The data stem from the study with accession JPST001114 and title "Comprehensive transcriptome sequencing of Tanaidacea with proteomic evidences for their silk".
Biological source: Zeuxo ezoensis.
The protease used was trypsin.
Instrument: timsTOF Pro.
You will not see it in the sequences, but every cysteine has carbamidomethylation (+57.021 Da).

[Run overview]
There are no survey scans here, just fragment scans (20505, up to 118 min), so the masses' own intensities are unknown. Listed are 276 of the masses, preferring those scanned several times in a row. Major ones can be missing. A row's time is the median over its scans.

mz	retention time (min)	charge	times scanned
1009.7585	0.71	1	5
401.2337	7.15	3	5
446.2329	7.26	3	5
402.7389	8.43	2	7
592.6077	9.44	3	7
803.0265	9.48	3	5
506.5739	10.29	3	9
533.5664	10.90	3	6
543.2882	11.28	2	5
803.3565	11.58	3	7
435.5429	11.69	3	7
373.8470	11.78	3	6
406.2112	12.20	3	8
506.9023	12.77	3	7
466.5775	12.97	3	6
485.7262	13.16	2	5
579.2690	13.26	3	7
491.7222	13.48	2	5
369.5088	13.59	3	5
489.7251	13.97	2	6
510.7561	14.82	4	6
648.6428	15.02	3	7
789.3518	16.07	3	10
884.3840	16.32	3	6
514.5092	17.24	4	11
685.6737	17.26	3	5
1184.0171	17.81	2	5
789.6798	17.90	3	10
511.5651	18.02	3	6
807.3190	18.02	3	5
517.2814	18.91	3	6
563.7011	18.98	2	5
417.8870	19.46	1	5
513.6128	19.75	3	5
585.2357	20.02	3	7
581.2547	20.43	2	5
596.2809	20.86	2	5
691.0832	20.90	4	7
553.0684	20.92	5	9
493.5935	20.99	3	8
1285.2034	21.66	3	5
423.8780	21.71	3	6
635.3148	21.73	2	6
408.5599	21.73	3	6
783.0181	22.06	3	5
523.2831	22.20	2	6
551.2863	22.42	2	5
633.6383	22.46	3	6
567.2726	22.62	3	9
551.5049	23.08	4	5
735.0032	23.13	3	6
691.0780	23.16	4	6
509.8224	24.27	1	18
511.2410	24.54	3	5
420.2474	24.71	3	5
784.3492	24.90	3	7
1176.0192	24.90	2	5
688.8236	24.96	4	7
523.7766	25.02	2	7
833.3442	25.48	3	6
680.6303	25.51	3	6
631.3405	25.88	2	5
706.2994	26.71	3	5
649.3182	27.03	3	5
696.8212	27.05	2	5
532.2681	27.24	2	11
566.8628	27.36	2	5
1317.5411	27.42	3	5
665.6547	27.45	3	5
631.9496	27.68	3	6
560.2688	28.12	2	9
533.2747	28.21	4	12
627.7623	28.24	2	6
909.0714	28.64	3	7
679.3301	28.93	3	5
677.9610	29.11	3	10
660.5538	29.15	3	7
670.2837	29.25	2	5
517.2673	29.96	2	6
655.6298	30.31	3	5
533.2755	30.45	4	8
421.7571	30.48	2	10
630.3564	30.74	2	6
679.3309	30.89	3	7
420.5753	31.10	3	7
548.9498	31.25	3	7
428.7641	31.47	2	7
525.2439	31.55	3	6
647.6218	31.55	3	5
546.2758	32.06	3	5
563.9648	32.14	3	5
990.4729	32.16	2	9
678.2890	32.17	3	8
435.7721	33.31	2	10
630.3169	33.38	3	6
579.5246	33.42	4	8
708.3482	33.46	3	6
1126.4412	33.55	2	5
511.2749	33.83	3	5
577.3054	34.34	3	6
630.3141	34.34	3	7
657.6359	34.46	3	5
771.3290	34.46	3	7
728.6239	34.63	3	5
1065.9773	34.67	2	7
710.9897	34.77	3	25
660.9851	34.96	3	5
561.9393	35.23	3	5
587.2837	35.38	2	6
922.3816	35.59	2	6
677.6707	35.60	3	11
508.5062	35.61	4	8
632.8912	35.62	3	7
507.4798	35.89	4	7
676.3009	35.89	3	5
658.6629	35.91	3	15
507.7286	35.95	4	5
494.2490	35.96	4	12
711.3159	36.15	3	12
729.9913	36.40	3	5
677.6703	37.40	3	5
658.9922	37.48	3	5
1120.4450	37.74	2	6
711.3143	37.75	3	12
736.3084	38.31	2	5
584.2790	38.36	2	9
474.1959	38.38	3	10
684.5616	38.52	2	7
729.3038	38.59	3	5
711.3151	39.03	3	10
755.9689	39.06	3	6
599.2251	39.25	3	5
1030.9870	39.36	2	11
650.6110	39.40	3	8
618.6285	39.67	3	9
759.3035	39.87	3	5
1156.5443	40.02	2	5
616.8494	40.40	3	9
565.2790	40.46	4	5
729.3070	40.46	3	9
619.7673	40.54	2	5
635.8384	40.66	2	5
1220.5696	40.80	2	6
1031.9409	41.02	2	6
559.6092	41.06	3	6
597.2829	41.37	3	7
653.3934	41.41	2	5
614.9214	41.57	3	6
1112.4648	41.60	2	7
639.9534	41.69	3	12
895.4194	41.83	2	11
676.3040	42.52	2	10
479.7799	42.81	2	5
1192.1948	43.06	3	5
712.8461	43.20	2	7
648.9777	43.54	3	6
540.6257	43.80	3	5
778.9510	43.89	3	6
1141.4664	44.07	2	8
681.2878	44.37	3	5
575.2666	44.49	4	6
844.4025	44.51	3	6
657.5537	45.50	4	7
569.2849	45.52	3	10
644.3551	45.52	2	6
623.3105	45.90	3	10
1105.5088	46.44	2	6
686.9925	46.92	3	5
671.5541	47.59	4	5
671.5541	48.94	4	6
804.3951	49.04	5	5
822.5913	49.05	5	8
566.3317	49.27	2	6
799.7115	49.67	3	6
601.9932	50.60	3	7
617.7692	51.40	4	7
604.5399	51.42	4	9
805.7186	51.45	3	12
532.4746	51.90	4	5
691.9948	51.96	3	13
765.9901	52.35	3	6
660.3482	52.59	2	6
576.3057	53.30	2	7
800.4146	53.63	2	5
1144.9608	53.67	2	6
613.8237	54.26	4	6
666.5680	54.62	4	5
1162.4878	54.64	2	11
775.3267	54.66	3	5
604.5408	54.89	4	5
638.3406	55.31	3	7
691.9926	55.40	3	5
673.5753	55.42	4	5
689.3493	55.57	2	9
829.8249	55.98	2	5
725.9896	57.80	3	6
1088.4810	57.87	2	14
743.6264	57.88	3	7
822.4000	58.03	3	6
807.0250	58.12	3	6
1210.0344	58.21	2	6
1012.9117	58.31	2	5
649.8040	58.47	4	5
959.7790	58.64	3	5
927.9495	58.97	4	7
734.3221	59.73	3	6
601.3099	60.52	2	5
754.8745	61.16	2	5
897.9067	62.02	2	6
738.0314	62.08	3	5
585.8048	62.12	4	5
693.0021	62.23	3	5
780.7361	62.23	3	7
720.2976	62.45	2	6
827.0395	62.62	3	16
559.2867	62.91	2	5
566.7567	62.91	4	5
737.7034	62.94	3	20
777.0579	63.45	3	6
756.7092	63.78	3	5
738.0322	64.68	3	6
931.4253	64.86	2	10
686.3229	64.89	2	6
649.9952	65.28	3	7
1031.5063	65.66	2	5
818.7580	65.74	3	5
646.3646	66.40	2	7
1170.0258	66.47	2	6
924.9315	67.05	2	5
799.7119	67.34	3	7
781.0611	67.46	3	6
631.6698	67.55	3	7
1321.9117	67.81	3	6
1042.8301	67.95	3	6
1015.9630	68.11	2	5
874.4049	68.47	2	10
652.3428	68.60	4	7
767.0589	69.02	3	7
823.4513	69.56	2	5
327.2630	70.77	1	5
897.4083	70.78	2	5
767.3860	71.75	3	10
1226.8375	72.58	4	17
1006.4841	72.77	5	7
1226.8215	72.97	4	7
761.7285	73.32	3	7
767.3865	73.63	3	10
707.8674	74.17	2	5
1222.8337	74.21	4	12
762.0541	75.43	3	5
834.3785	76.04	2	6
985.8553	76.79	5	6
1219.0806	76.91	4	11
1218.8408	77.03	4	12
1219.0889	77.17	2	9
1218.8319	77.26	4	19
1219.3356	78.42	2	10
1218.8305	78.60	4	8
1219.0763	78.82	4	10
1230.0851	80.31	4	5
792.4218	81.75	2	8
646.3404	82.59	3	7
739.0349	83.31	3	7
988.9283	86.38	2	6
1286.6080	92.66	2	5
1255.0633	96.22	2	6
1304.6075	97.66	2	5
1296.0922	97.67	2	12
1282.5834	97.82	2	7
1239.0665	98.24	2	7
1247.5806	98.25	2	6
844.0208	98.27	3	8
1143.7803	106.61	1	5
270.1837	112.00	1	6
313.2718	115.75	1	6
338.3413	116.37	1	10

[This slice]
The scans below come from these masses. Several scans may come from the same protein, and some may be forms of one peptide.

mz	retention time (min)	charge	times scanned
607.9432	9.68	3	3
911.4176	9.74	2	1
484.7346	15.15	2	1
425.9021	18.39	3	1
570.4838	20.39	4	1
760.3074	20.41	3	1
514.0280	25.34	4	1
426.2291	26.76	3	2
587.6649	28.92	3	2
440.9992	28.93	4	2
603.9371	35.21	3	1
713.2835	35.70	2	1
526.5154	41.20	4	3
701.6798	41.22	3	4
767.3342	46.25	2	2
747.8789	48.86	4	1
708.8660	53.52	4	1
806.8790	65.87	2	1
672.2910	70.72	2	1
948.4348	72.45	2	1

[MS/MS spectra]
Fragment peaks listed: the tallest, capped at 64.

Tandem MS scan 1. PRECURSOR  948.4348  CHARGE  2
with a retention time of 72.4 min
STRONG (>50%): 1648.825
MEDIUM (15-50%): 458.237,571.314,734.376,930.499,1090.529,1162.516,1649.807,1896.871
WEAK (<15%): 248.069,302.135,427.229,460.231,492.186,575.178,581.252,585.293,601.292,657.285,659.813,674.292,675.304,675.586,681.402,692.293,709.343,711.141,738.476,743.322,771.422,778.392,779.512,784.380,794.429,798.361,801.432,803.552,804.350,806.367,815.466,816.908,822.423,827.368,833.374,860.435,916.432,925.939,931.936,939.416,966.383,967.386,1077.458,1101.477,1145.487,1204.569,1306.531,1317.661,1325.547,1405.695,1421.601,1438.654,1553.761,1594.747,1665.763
Candidate sequences:
- SCPFSLNCPVYIRAPD (confidence 0.99)
Source protein: Putative keratin-associated protein (A0A8K1W198, Zeuxo ezoensis)
Peak annotations: 1648.825 y14; 930.499 y8; 1090.529 y9; 571.314 y5; 734.376 y6; 458.237 y4; 1162.516 b10; 492.186 b4; 674.292 b6-18; 1438.654 b12; 1204.569 y10; 967.386 b8 iso1; 1317.661 y11; 966.383 b8; 1665.763 b14; 302.135 y3; 1594.747 b13; 248.069 b2; 1325.547 b11; 1421.601 b12-17; 1145.487 b10-17

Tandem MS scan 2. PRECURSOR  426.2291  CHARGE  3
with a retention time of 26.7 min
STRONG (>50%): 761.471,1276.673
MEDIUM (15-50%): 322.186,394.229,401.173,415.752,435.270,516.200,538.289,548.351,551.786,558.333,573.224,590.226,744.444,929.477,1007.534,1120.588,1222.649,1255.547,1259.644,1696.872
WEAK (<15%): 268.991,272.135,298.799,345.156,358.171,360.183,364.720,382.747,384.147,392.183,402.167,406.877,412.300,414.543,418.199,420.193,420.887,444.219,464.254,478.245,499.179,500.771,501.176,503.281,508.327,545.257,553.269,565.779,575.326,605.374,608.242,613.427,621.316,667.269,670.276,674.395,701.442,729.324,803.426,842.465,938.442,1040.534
Candidate sequences:
- RDEN(+0.98)GRLIFR (confidence 0.99)
Source protein: Putative keratin-associated protein (A0A8K1W198, Zeuxo ezoensis)
Peak annotations: 761.471 y6; 1276.673 p; 548.351 y4; 516.200 b4; 744.444 y6-17; 1120.588 y9; 551.786 b9(2+); 322.186 y2; 573.224 b5; 435.270 y3; 401.173 b3; 384.147 b3-17; 729.324 b6; 478.245 b8(2+); 272.135 b2; 503.281 y8(2+); 499.179 b4-17

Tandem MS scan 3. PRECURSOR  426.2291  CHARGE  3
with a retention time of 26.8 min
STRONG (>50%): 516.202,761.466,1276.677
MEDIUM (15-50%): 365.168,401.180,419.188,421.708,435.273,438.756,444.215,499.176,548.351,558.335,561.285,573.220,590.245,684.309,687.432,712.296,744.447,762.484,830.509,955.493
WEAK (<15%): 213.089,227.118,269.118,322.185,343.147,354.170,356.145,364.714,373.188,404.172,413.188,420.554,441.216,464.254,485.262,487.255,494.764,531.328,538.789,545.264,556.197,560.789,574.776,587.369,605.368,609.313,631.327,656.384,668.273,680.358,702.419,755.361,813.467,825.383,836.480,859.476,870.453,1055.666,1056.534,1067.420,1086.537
The same precursor as scan 2 and at about the same time. The peaks in common include that scan's b3, b4, b5, y2, y3, y4 and y6.
Candidate sequences:
- RDEN(+0.98)GRLIFR (confidence 0.99)
Source protein: Putative keratin-associated protein (A0A8K1W198, Zeuxo ezoensis)
Peak annotations: 1276.677 p; 761.466 y6; 516.202 b4; 548.351 y4; 401.180 b3; 955.493 b8; 712.296 b6-17; 744.447 y6-17; 365.168 b6(2+); 435.273 y3; 687.432 y5-17; 499.176 b4-17; 421.708 b7(2+); 438.756 y7(2+); 573.220 b5; 373.188 a3; 413.188 b7-17(2+); 420.554 p-17(3+); 825.383 b7-17; 859.476 y7-17; 560.789 y9(2+); 556.197 b5-17; 322.185 y2; 494.764 y8-17(2+); 531.328 y4-17

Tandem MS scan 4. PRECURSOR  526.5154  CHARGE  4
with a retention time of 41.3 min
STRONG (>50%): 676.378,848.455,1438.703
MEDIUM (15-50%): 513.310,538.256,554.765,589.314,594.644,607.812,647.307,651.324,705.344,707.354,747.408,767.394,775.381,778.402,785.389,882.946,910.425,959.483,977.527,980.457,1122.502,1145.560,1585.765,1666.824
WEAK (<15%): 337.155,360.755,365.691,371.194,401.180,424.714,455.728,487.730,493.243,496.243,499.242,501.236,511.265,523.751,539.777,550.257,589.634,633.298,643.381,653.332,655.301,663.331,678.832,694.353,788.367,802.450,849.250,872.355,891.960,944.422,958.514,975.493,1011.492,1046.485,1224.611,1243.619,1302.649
Candidate sequences:
- FSSPVFHSTHQTAYLQPR (confidence 0.99)
Source protein: Fibroin 2C (A0A8K1W4D4, Zeuxo ezoensis)
Peak annotations: 1438.703 y12; 848.455 y7; 676.378 y5; 747.408 y6; 594.644 y15(3+); 1666.824 y14-18; 1585.765 y13; 959.483 y8-17; 513.310 y4; 651.324 y11(2+); 607.812 y10(2+); 647.307 b6-18; 882.946 y15-17(2+); 958.514 y8-18; 365.691 y6-17(2+); 401.180 b4-18

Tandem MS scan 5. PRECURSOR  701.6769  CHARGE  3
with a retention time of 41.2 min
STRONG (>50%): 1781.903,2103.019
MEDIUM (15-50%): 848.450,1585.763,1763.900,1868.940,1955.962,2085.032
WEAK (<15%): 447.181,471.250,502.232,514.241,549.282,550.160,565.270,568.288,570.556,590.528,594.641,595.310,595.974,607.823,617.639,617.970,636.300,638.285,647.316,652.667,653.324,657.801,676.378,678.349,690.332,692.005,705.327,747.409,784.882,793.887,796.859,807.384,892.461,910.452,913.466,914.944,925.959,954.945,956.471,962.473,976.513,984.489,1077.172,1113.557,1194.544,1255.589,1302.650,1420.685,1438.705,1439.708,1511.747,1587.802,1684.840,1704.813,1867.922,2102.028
Same neutral mass as scan 4, in a different charge state and at about the same time. Recurring here: that scan's y5, y6, y7, y10(2+), y12, y13 and y15(3+).
Candidate sequences:
- FSSPVFHSTHQTAYLQPR (confidence 0.99)
Source protein: Fibroin 2C (A0A8K1W4D4, Zeuxo ezoensis)
Peak annotations: 2103.019 p; 1781.903 y15; 1868.940 y16; 1763.900 y15-18; 1585.763 y13; 1955.962 y17; 848.450 y7; 676.378 y5; 747.409 y6; 1255.589 b11; 1439.708 y12 iso1; 594.641 y15(3+); 1438.705 y12; 976.513 y8; 1684.840 y14; 1113.557 y9; 1420.685 y12-18; 784.882 y13-17(2+); 705.327 b13-18(2+); 647.316 b6-18; 607.823 y10(2+); 568.288 PVFHS internal; 925.959 y16-18(2+); 956.471 b17-17(2+)

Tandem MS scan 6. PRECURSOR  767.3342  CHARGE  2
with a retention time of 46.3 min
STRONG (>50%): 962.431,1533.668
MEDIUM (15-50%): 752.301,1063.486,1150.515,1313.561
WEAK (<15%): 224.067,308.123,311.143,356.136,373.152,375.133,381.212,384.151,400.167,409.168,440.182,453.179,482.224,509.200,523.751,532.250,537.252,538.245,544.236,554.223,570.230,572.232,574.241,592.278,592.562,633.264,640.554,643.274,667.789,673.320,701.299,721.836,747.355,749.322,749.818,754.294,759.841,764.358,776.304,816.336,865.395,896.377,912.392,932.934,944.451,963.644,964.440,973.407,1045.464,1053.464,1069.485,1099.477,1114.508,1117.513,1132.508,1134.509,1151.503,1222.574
Candidate sequences:
- YGYSTPICGCLDK (confidence 0.99)
Source protein: Putative keratin-associated protein (A0A8K1W198, Zeuxo ezoensis)
Peak annotations: 962.431 y8; 1533.668 p; 1150.515 y10; 1313.561 y11; 752.301 y6; 1063.486 y9; 554.223 b5-18; 384.151 b3; 544.236 a5; 572.232 b5; 865.395 y7; 409.168 GYST internal; 1045.464 y9-18; 308.123 GYS internal; 1132.508 y10-18; 592.278 y5; 453.179 b4-18; 764.358 b7-18; 532.250 y9(2+); 944.451 y8-18

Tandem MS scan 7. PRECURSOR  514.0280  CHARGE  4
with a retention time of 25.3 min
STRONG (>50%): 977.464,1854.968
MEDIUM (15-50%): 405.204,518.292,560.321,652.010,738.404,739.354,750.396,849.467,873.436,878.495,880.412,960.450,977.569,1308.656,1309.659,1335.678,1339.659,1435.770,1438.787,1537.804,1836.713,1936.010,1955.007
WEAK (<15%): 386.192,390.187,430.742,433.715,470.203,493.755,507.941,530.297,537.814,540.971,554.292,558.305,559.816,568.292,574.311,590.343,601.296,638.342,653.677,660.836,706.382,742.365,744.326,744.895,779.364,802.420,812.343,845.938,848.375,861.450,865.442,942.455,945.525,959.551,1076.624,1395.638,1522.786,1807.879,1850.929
Candidate sequences:
- VVFRGFNKKPTCTIGNSK (confidence 0.90)
Source protein: Fibroin 2C (A0A8K1W4D4, Zeuxo ezoensis)
Peak annotations: 977.464 y9; 1854.968 y16; 405.204 y4; 880.412 y8; 960.450 y9-17; 1936.010 y17-18; 518.292 y5; 652.010 y17(3+); 779.364 y7; 530.297 b9-17(2+); 802.420 b7-18; 1076.624 b9; 390.187 y7(2+); 845.938 y15-17(2+)

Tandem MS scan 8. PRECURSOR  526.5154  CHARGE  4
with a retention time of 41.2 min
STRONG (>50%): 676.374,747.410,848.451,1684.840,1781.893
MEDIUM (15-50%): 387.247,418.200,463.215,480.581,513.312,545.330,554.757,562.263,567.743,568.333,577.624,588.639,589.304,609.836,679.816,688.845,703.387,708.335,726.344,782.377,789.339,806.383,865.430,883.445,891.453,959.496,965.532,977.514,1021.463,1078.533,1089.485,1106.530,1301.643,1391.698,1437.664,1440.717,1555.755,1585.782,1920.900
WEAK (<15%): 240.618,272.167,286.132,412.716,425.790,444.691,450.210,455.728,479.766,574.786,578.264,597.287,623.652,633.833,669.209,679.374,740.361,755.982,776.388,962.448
Same precursor as scan 4 and at about the same time. Shared peaks include that scan's y4, y5, y6, y7 and y13.
Candidate sequences:
- FSSPVFHSTHQTAYLQPR (confidence 0.99)
Source protein: Fibroin 2C (A0A8K1W4D4, Zeuxo ezoensis)
Peak annotations: 1781.893 y15; 848.451 y7; 1684.840 y14; 747.410 y6; 676.374 y5; 1585.782 y13; 1301.643 y11; 513.312 y4; 959.496 y8-17; 891.453 y15(2+); 272.167 y2; 623.652 y16(3+)

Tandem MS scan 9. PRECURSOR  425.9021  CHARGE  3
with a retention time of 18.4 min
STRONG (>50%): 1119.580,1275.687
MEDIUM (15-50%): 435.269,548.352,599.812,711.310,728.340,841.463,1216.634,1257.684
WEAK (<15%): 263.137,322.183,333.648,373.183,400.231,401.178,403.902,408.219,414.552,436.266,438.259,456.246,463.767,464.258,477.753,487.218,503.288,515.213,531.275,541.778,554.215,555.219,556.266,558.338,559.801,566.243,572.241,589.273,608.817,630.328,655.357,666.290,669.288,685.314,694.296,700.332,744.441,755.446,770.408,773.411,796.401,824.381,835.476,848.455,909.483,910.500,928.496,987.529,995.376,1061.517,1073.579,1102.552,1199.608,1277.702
Compared with scan 2, the neutral mass is about 0.98 Da lighter. Recurring here: scan 2's b3, y2, y3 and y4. Moved by the same mass, divided by the ion's charge: scan 2's b4 to 515.213, b5 to 572.241, b6 to 728.340, b8(2+) to 477.753.
Candidate sequences:
- RDENGRLIFR (confidence 0.99)
Source protein: Putative keratin-associated protein (A0A8K1W198, Zeuxo ezoensis)
Peak annotations: 1275.687 p; 1119.580 y9; 548.352 y4; 711.310 b6-17; 728.340 b6; 435.269 y3; 1102.552 y9-17; 572.241 b5; 438.259 y7(2+); 824.381 b7-17; 555.219 b5-17; 515.213 b4; 477.753 b8(2+); 744.441 y6-17; 322.183 y2; 401.178 b3; 373.183 a3; 987.529 y8-17

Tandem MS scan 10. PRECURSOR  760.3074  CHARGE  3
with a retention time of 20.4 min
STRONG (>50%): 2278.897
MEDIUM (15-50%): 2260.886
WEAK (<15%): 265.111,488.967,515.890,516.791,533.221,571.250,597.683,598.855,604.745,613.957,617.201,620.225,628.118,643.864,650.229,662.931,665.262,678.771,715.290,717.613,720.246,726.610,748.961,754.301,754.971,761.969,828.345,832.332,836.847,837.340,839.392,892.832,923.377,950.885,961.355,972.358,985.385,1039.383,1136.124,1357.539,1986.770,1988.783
Candidate sequences:
- EYSDEAHQCHVTVDCEDGK (confidence 0.60)
Source protein: Fibroin 2C (A0A8K1W4D4, Zeuxo ezoensis), if the peptide is right
Peak annotations: 2278.897 p; 1986.770 y17; 678.771 b11(2+); 828.345 y14(2+); 620.225 b10-18(2+); 754.301 p-18(3+); 571.250 y10-18(2+); 662.931 y17(3+); 972.358 b16-17(2+); 985.385 y17-17(2+); 923.377 y8; 715.290 y12-18(2+)

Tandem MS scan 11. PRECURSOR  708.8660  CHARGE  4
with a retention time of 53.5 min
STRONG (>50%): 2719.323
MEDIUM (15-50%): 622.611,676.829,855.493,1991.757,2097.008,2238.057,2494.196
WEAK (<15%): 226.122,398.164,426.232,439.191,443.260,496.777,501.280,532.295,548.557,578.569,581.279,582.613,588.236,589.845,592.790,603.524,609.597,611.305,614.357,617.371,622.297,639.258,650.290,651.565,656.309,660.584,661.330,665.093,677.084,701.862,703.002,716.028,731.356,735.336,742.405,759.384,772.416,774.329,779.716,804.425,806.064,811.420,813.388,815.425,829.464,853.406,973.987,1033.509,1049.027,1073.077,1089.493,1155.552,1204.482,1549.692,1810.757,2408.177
Candidate sequences:
- LPQSAQNFDSHM(+15.99)NLGIAHGAILTQPR (confidence 0.90)
Source protein: Fibroin 2C (A0A8K1W4D4, Zeuxo ezoensis)
Peak annotations: 2719.323 y25; 855.493 y8; 2494.196 y23; 501.280 y4; 496.777 y9(2+); 973.987 y18(2+); 614.357 y5; 532.295 y10(2+); 426.232 b4; 804.425 y15(2+)

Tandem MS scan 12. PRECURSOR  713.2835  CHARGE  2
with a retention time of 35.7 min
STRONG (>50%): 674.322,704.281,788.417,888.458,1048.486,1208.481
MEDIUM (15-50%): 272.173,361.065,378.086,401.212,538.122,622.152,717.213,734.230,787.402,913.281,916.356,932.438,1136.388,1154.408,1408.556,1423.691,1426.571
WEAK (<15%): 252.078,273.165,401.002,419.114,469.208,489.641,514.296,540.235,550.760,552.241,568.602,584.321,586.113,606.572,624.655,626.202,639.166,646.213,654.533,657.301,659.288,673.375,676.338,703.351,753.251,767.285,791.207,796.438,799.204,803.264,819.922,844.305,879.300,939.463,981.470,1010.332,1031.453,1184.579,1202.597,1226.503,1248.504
Candidate sequences:
- CGCCTICLEPR (confidence 0.99)
Source protein: Putative keratin-associated protein (A0A8K1W198, Zeuxo ezoensis)
Peak annotations: 674.322 y5; 888.458 y7; 1048.486 y8; 704.281 p-18(2+); 272.173 y2; 1154.408 b9; 378.086 b3; 538.122 b4; 401.212 y3; 787.402 y6; 734.230 b6-18; 1136.388 b9-18; 514.296 y4; 657.301 y5-17; 639.166 b5; 1031.453 y8-17; 1248.504 y10-17

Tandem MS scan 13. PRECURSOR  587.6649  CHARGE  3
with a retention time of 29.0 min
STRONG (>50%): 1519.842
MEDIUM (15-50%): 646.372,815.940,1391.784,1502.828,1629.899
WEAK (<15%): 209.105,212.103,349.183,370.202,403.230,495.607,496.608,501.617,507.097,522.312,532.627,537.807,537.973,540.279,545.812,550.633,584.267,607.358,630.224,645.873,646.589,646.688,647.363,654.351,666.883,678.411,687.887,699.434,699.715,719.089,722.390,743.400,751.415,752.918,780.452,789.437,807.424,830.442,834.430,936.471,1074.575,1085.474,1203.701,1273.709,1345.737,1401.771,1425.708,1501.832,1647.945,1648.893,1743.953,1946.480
Candidate sequences:
- LQQTSINGLQRPLHR (confidence 0.99)
Source protein: Fibroin 2C (A0A8K1W4D4, Zeuxo ezoensis)
Peak annotations: 1519.842 y13; 1391.784 y12; 815.940 y14-17(2+); 1629.899 y14-18; 1502.828 y13-17; 1203.701 y10; 545.812 y9(2+); 645.873 y11(2+); 751.415 y13-18(2+); 522.312 y4; 1501.832 y13-18; 370.202 b3; 654.351 b6-17; 1273.709 y11-17; 789.437 y6-17; 687.887 y12-17(2+); 540.279 b5-18; 678.411 y5

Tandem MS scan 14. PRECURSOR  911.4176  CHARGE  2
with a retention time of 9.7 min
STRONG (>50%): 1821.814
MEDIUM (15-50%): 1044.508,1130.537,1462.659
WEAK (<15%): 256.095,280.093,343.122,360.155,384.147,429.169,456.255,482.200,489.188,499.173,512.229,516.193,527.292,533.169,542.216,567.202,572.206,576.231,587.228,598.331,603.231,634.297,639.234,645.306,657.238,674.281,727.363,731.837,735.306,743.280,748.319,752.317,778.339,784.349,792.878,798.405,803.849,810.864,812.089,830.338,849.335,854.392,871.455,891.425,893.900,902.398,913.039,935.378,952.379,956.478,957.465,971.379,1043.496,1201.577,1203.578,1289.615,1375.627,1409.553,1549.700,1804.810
Candidate sequences:
- NSASSSSASSSAAEAAHTAK (confidence 0.99)
Source protein: Fibroin 2C (A0A8K1W4D4, Zeuxo ezoensis)
Peak annotations: 1821.814 p; 1130.537 y12; 1462.659 y16; 1549.700 y17; 1375.627 y15; 1201.577 y13; 598.331 y6; 1043.496 y11; 674.281 b8-18; 849.335 b10-17; 798.405 y8; 902.398 p-18(2+); 360.155 b4; 516.193 b6-18; 956.478 y10; 727.363 y7; 935.378 b11-18; 456.255 y4; 854.392 y19(2+); 810.864 y18(2+); 343.122 b4-17; 256.095 b3-17; 603.231 b7-18; 731.837 y16(2+); 527.292 y5; 429.169 b5-18; 752.317 b17(2+)

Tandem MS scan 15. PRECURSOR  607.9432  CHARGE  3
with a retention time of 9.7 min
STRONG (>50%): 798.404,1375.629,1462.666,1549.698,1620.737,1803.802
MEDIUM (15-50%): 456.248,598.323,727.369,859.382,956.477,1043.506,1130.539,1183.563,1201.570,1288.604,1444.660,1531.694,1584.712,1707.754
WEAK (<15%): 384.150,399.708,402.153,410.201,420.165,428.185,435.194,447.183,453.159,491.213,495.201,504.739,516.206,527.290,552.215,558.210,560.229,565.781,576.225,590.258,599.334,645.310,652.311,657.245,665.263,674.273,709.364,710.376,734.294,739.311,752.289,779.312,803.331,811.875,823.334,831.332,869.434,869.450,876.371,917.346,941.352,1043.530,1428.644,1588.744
Same neutral mass as scan 14, at another charge and at about the same time. The peaks in common include scan 14's y8, y10, y11, y12, y13, y15, y16 and y17.
Candidate sequences:
- NSASSSSASSSAAEAAHTAK (confidence 0.99)
Source protein: Fibroin 2C (A0A8K1W4D4, Zeuxo ezoensis)
Peak annotations: 1549.698 y17; 1620.737 y18; 1462.666 y16; 1375.629 y15; 798.404 y8; 956.477 y10; 1531.694 y17-18; 727.369 y7; 1201.570 y13; 1288.604 y14; 1043.506 y11; 598.323 y6; 1444.660 y16-18; 1707.754 y19; 1130.539 y12; 456.248 y4; 1183.563 y13-18; 527.290 y5; 869.450 y9; 674.273 b8-18; 779.312 b9; 709.364 y7-18; 565.781 y12(2+); 447.183 b5; 399.708 y8(2+); 516.206 b6-18

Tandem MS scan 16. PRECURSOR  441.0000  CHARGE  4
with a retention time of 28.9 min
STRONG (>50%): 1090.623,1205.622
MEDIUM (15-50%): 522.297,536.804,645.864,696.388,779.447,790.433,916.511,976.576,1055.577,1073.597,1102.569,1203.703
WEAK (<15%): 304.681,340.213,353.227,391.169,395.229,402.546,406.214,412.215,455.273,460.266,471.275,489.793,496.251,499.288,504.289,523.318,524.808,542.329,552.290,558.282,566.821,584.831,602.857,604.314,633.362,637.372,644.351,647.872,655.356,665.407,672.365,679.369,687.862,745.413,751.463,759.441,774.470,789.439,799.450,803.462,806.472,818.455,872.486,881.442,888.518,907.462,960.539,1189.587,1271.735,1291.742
Candidate sequences:
- LQQTSINGLQRPLHR (confidence 0.90)
Source protein: Fibroin 2C (A0A8K1W4D4, Zeuxo ezoensis)
Peak annotations: 1090.623 y9; 1203.703 y10; 1073.597 y9-17; 976.576 y8; 696.388 y12(2+); 645.864 y11(2+); 637.372 y11-17(2+); 806.472 y6; 395.229 y6-17(2+); 455.273 GLQR internal; 789.439 y6-17; 558.282 b5

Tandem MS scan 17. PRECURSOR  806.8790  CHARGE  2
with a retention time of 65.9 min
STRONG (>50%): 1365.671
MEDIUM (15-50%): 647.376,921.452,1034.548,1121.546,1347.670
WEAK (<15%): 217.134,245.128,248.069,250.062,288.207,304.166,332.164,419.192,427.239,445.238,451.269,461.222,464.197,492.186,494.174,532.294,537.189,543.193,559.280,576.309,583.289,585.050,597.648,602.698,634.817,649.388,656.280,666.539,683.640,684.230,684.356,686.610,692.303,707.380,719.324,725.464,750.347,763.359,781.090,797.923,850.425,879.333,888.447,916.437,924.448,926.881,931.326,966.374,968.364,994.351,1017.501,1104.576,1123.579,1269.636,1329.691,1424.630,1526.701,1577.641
Relative to scan 1, this peptide measures about 283.11 Da lighter. Shared peaks include scan 1's b2, b4 and b8. Moved by the same mass: that scan's y5 to 288.207 (y2 here), y6 to 451.269 (y3 here), y8 to 647.376 (y5 here), y10 to 921.452 (y7 here), y11 to 1034.548 (y8 here).
Candidate sequences:
- SCPFSLNCPVYIR (confidence 0.99)
Source protein: Putative keratin-associated protein (A0A8K1W198, Zeuxo ezoensis)
Peak annotations: 1365.671 y11; 1034.548 y8; 1347.670 y11-18; 921.452 y7; 647.376 y5; 451.269 y3; 492.186 b4; 763.359 y12(2+); 966.374 b8; 1017.501 y8-17; 288.207 y2; 445.238 PFSL internal; 461.222 y7(2+); 248.069 b2; 559.280 PFSLN internal; 634.817 y10(2+); 692.303 b6

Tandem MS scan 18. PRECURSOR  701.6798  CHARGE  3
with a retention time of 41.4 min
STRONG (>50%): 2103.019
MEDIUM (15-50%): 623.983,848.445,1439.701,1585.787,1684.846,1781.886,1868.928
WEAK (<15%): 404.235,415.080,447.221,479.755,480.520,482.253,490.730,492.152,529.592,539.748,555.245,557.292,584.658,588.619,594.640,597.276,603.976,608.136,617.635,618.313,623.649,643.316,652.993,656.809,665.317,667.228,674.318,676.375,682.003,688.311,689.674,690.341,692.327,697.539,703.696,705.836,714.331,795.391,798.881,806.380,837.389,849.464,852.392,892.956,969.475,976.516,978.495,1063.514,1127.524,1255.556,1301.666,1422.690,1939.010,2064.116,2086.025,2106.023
The same precursor as scan 5 and at about the same time. Shared peaks include scan 5's y5, y8, y13, y14, y15, y15(3+) and y16.
Candidate sequences:
- FSSPVFHSTHQTAYLQPR (confidence 0.99)
Source protein: Fibroin 2C (A0A8K1W4D4, Zeuxo ezoensis)
Peak annotations: 2103.019 p; 1781.886 y15; 1868.928 y16; 1585.787 y13; 1684.846 y14; 676.375 y5; 978.495 y17(2+); 976.516 y8; 1301.666 y11; 969.475 y17-18(2+); 594.640 y15(3+); 623.649 y16(3+); 1127.524 b10; 714.331 b13(2+); 665.317 b6; 479.755 y8-18(2+); 705.836 b13-17(2+); 557.292 y9(2+)

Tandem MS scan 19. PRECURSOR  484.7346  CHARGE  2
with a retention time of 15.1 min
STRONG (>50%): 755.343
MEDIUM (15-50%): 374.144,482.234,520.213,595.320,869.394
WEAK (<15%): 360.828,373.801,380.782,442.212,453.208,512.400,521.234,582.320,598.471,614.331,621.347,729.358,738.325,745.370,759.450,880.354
Candidate sequences:
- VNCLYGSR (confidence 0.90)
Source protein: Putative keratin-associated protein (A0A8K1W198, Zeuxo ezoensis)
Peak annotations: 755.343 y6; 595.320 y5; 869.394 y7; 374.144 b3; 482.234 y4; 738.325 y6-17

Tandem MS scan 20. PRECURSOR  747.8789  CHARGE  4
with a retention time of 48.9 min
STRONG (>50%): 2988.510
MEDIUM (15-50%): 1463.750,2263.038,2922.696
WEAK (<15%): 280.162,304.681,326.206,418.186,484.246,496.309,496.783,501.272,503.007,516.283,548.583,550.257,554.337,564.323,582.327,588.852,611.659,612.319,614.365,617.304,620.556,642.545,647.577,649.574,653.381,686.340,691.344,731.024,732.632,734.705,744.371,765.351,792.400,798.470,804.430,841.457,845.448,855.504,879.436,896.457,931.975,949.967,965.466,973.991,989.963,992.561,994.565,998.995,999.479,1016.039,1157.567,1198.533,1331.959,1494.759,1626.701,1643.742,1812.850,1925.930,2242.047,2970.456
Against scan 11, the neutral mass is about 156.05 Da heavier. Recurring here: scan 11's y4, y5, y8, y9(2+), y15(2+) and y18(2+).
Candidate sequences:
- RLPQSAQNFDSHM(+15.99)NLGIAHGAILTQPR (confidence 0.90)
Source protein: Fibroin 2C (A0A8K1W4D4, Zeuxo ezoensis)
Peak annotations: 2988.510 p; 1494.759 p(2+); 855.504 y8; 496.783 y9(2+); 798.470 y7; 1812.850 b16; 731.024 b20(3+); 501.272 y4; 691.344 b12(2+); 582.327 b5; 614.365 y5; 792.400 b22(3+); 989.963 b18-18(2+); 1925.930 b17; 992.561 y9; 564.323 b5-18; 653.381 b6; 554.337 a5; 1157.567 b10; 804.430 y15(2+); 965.466 y18-17(2+); 484.246 y4-17; 973.991 y18(2+); 588.852 y11(2+); 998.995 b18(2+)

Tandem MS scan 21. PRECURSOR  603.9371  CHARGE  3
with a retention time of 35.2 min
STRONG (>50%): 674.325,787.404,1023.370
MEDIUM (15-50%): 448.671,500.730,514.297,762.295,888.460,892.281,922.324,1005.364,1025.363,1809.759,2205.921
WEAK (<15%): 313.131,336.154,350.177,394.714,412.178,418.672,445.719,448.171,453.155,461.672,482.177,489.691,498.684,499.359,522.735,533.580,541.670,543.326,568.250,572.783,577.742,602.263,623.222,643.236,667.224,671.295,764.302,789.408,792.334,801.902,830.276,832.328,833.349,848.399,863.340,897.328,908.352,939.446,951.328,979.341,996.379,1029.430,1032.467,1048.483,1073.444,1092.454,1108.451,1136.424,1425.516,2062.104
Relative to scan 12, this peptide measures about 384.24 Da heavier. Recurring here: scan 12's y4, y5, y6, y7 and y8.
Candidate sequences:
- LDRCGCCTICLEPR (confidence 0.90)
Source protein: Putative keratin-associated protein (A0A8K1W198, Zeuxo ezoensis)
Peak annotations: 674.325 y5; 787.404 y6; 1023.370 b8; 514.297 y4; 1005.364 b8-18; 762.295 b6; 1809.759 p; 888.460 y7; 922.324 b7; 602.263 b5; 1048.483 y8; 453.155 b7-17(2+); 461.672 b7(2+)

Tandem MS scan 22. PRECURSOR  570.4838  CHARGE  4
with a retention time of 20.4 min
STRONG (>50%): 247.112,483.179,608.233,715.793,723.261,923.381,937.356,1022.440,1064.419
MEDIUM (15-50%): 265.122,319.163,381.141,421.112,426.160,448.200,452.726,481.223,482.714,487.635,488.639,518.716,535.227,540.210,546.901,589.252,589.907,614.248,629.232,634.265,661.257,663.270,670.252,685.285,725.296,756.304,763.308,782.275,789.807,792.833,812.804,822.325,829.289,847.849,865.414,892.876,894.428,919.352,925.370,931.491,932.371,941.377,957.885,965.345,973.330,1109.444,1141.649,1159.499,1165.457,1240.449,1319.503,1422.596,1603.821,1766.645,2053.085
Candidate sequences:
- EYSDEAHQCHVTVDCEDGK (confidence 0.99)
Source protein: Fibroin 2C (A0A8K1W4D4, Zeuxo ezoensis)
Peak annotations: 1022.440 y9; 608.233 y5; 723.261 y6; 715.793 y12-17(2+); 923.381 y8; 822.325 y7; 1240.449 b10-17; 892.876 y15(2+); 448.200 y4; 670.252 b11-17(2+); 1159.499 y10; 941.377 y16-18(2+); 629.232 b10(2+); 265.122 a2; 319.163 y3; 792.833 y13(2+)

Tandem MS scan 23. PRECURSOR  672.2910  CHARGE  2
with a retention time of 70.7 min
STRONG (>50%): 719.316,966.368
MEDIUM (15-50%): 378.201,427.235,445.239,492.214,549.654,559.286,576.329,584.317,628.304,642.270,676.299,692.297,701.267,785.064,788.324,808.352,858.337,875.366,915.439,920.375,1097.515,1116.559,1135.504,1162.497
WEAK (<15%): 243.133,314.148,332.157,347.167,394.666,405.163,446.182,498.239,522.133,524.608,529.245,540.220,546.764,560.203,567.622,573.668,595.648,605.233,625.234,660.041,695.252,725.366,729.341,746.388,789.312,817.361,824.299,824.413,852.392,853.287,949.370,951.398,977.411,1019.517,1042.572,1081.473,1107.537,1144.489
Candidate sequences:
- SCPFSLNCPVY (confidence 0.50)
Source protein: Putative keratin-associated protein (A0A8K1W198, Zeuxo ezoensis), if the peptide is right
Peak annotations: 966.368 b8; 719.316 PFSLNC internal; 788.324 b7-18; 378.201 y3; 559.286 PFSLN internal; 1162.497 b10; 692.297 b6; 445.239 PFSL internal; 1144.489 b10-18; 852.392 y7; 789.312 b7-17; 314.148 PFS-18 internal; 949.370 b8-17; 332.157 PFS internal

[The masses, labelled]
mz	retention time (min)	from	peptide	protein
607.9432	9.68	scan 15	NSASSSSASSSAAEAAHTAK	Fibroin 2C (A0A8K1W4D4)
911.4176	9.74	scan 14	NSASSSSASSSAAEAAHTAK	Fibroin 2C (A0A8K1W4D4)
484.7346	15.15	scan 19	VNCLYGSR	Putative keratin-associated protein (A0A8K1W198)
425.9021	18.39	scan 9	RDENGRLIFR	Putative keratin-associated protein (A0A8K1W198)
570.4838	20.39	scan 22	EYSDEAHQCHVTVDCEDGK	Fibroin 2C (A0A8K1W4D4)
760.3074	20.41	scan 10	EYSDEAHQCHVTVDCEDGK (uncertain)	Fibroin 2C (A0A8K1W4D4), if the peptide is right
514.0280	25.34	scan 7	VVFRGFNKKPTCTIGNSK	Fibroin 2C (A0A8K1W4D4)
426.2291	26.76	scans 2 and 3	RDEN(+0.98)GRLIFR	Putative keratin-associated protein (A0A8K1W198)
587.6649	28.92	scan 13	LQQTSINGLQRPLHR	Fibroin 2C (A0A8K1W4D4)
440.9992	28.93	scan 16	LQQTSINGLQRPLHR	Fibroin 2C (A0A8K1W4D4)
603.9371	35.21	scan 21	LDRCGCCTICLEPR	Putative keratin-associated protein (A0A8K1W198)
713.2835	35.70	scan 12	CGCCTICLEPR	Putative keratin-associated protein (A0A8K1W198)
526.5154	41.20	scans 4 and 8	FSSPVFHSTHQTAYLQPR	Fibroin 2C (A0A8K1W4D4)
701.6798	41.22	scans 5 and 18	FSSPVFHSTHQTAYLQPR	Fibroin 2C (A0A8K1W4D4)
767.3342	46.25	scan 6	YGYSTPICGCLDK	Putative keratin-associated protein (A0A8K1W198)
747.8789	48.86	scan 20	RLPQSAQNFDSHM(+15.99)NLGIAHGAILTQPR	Fibroin 2C (A0A8K1W4D4)
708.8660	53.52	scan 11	LPQSAQNFDSHM(+15.99)NLGIAHGAILTQPR	Fibroin 2C (A0A8K1W4D4)
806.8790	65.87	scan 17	SCPFSLNCPVYIR	Putative keratin-associated protein (A0A8K1W198)
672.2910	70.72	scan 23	SCPFSLNCPVY (only a guess)	Putative keratin-associated protein (A0A8K1W198), if the peptide is right
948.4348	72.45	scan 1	SCPFSLNCPVYIRAPD	Putative keratin-associated protein (A0A8K1W198)

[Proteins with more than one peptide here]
- Scans 1, 2, 3, 6, 9, 12, 17, 19 and 21: 7 peptides of Putative keratin-associated protein (A0A8K1W198, Zeuxo ezoensis). These scans cover residues 426-441, 449-461, 490-499 and 612-633 of its 633 residues. Scan 23 may belong here too.
- Scans 4, 5, 7, 8, 11, 13, 14, 15, 16, 18, 20 and 22: 7 peptides of Fibroin 2C (A0A8K1W4D4, Zeuxo ezoensis). These scans cover residues 26-44, 76-93, 120-139 and 239-298 of its 808 residues. Scan 10 may belong here too.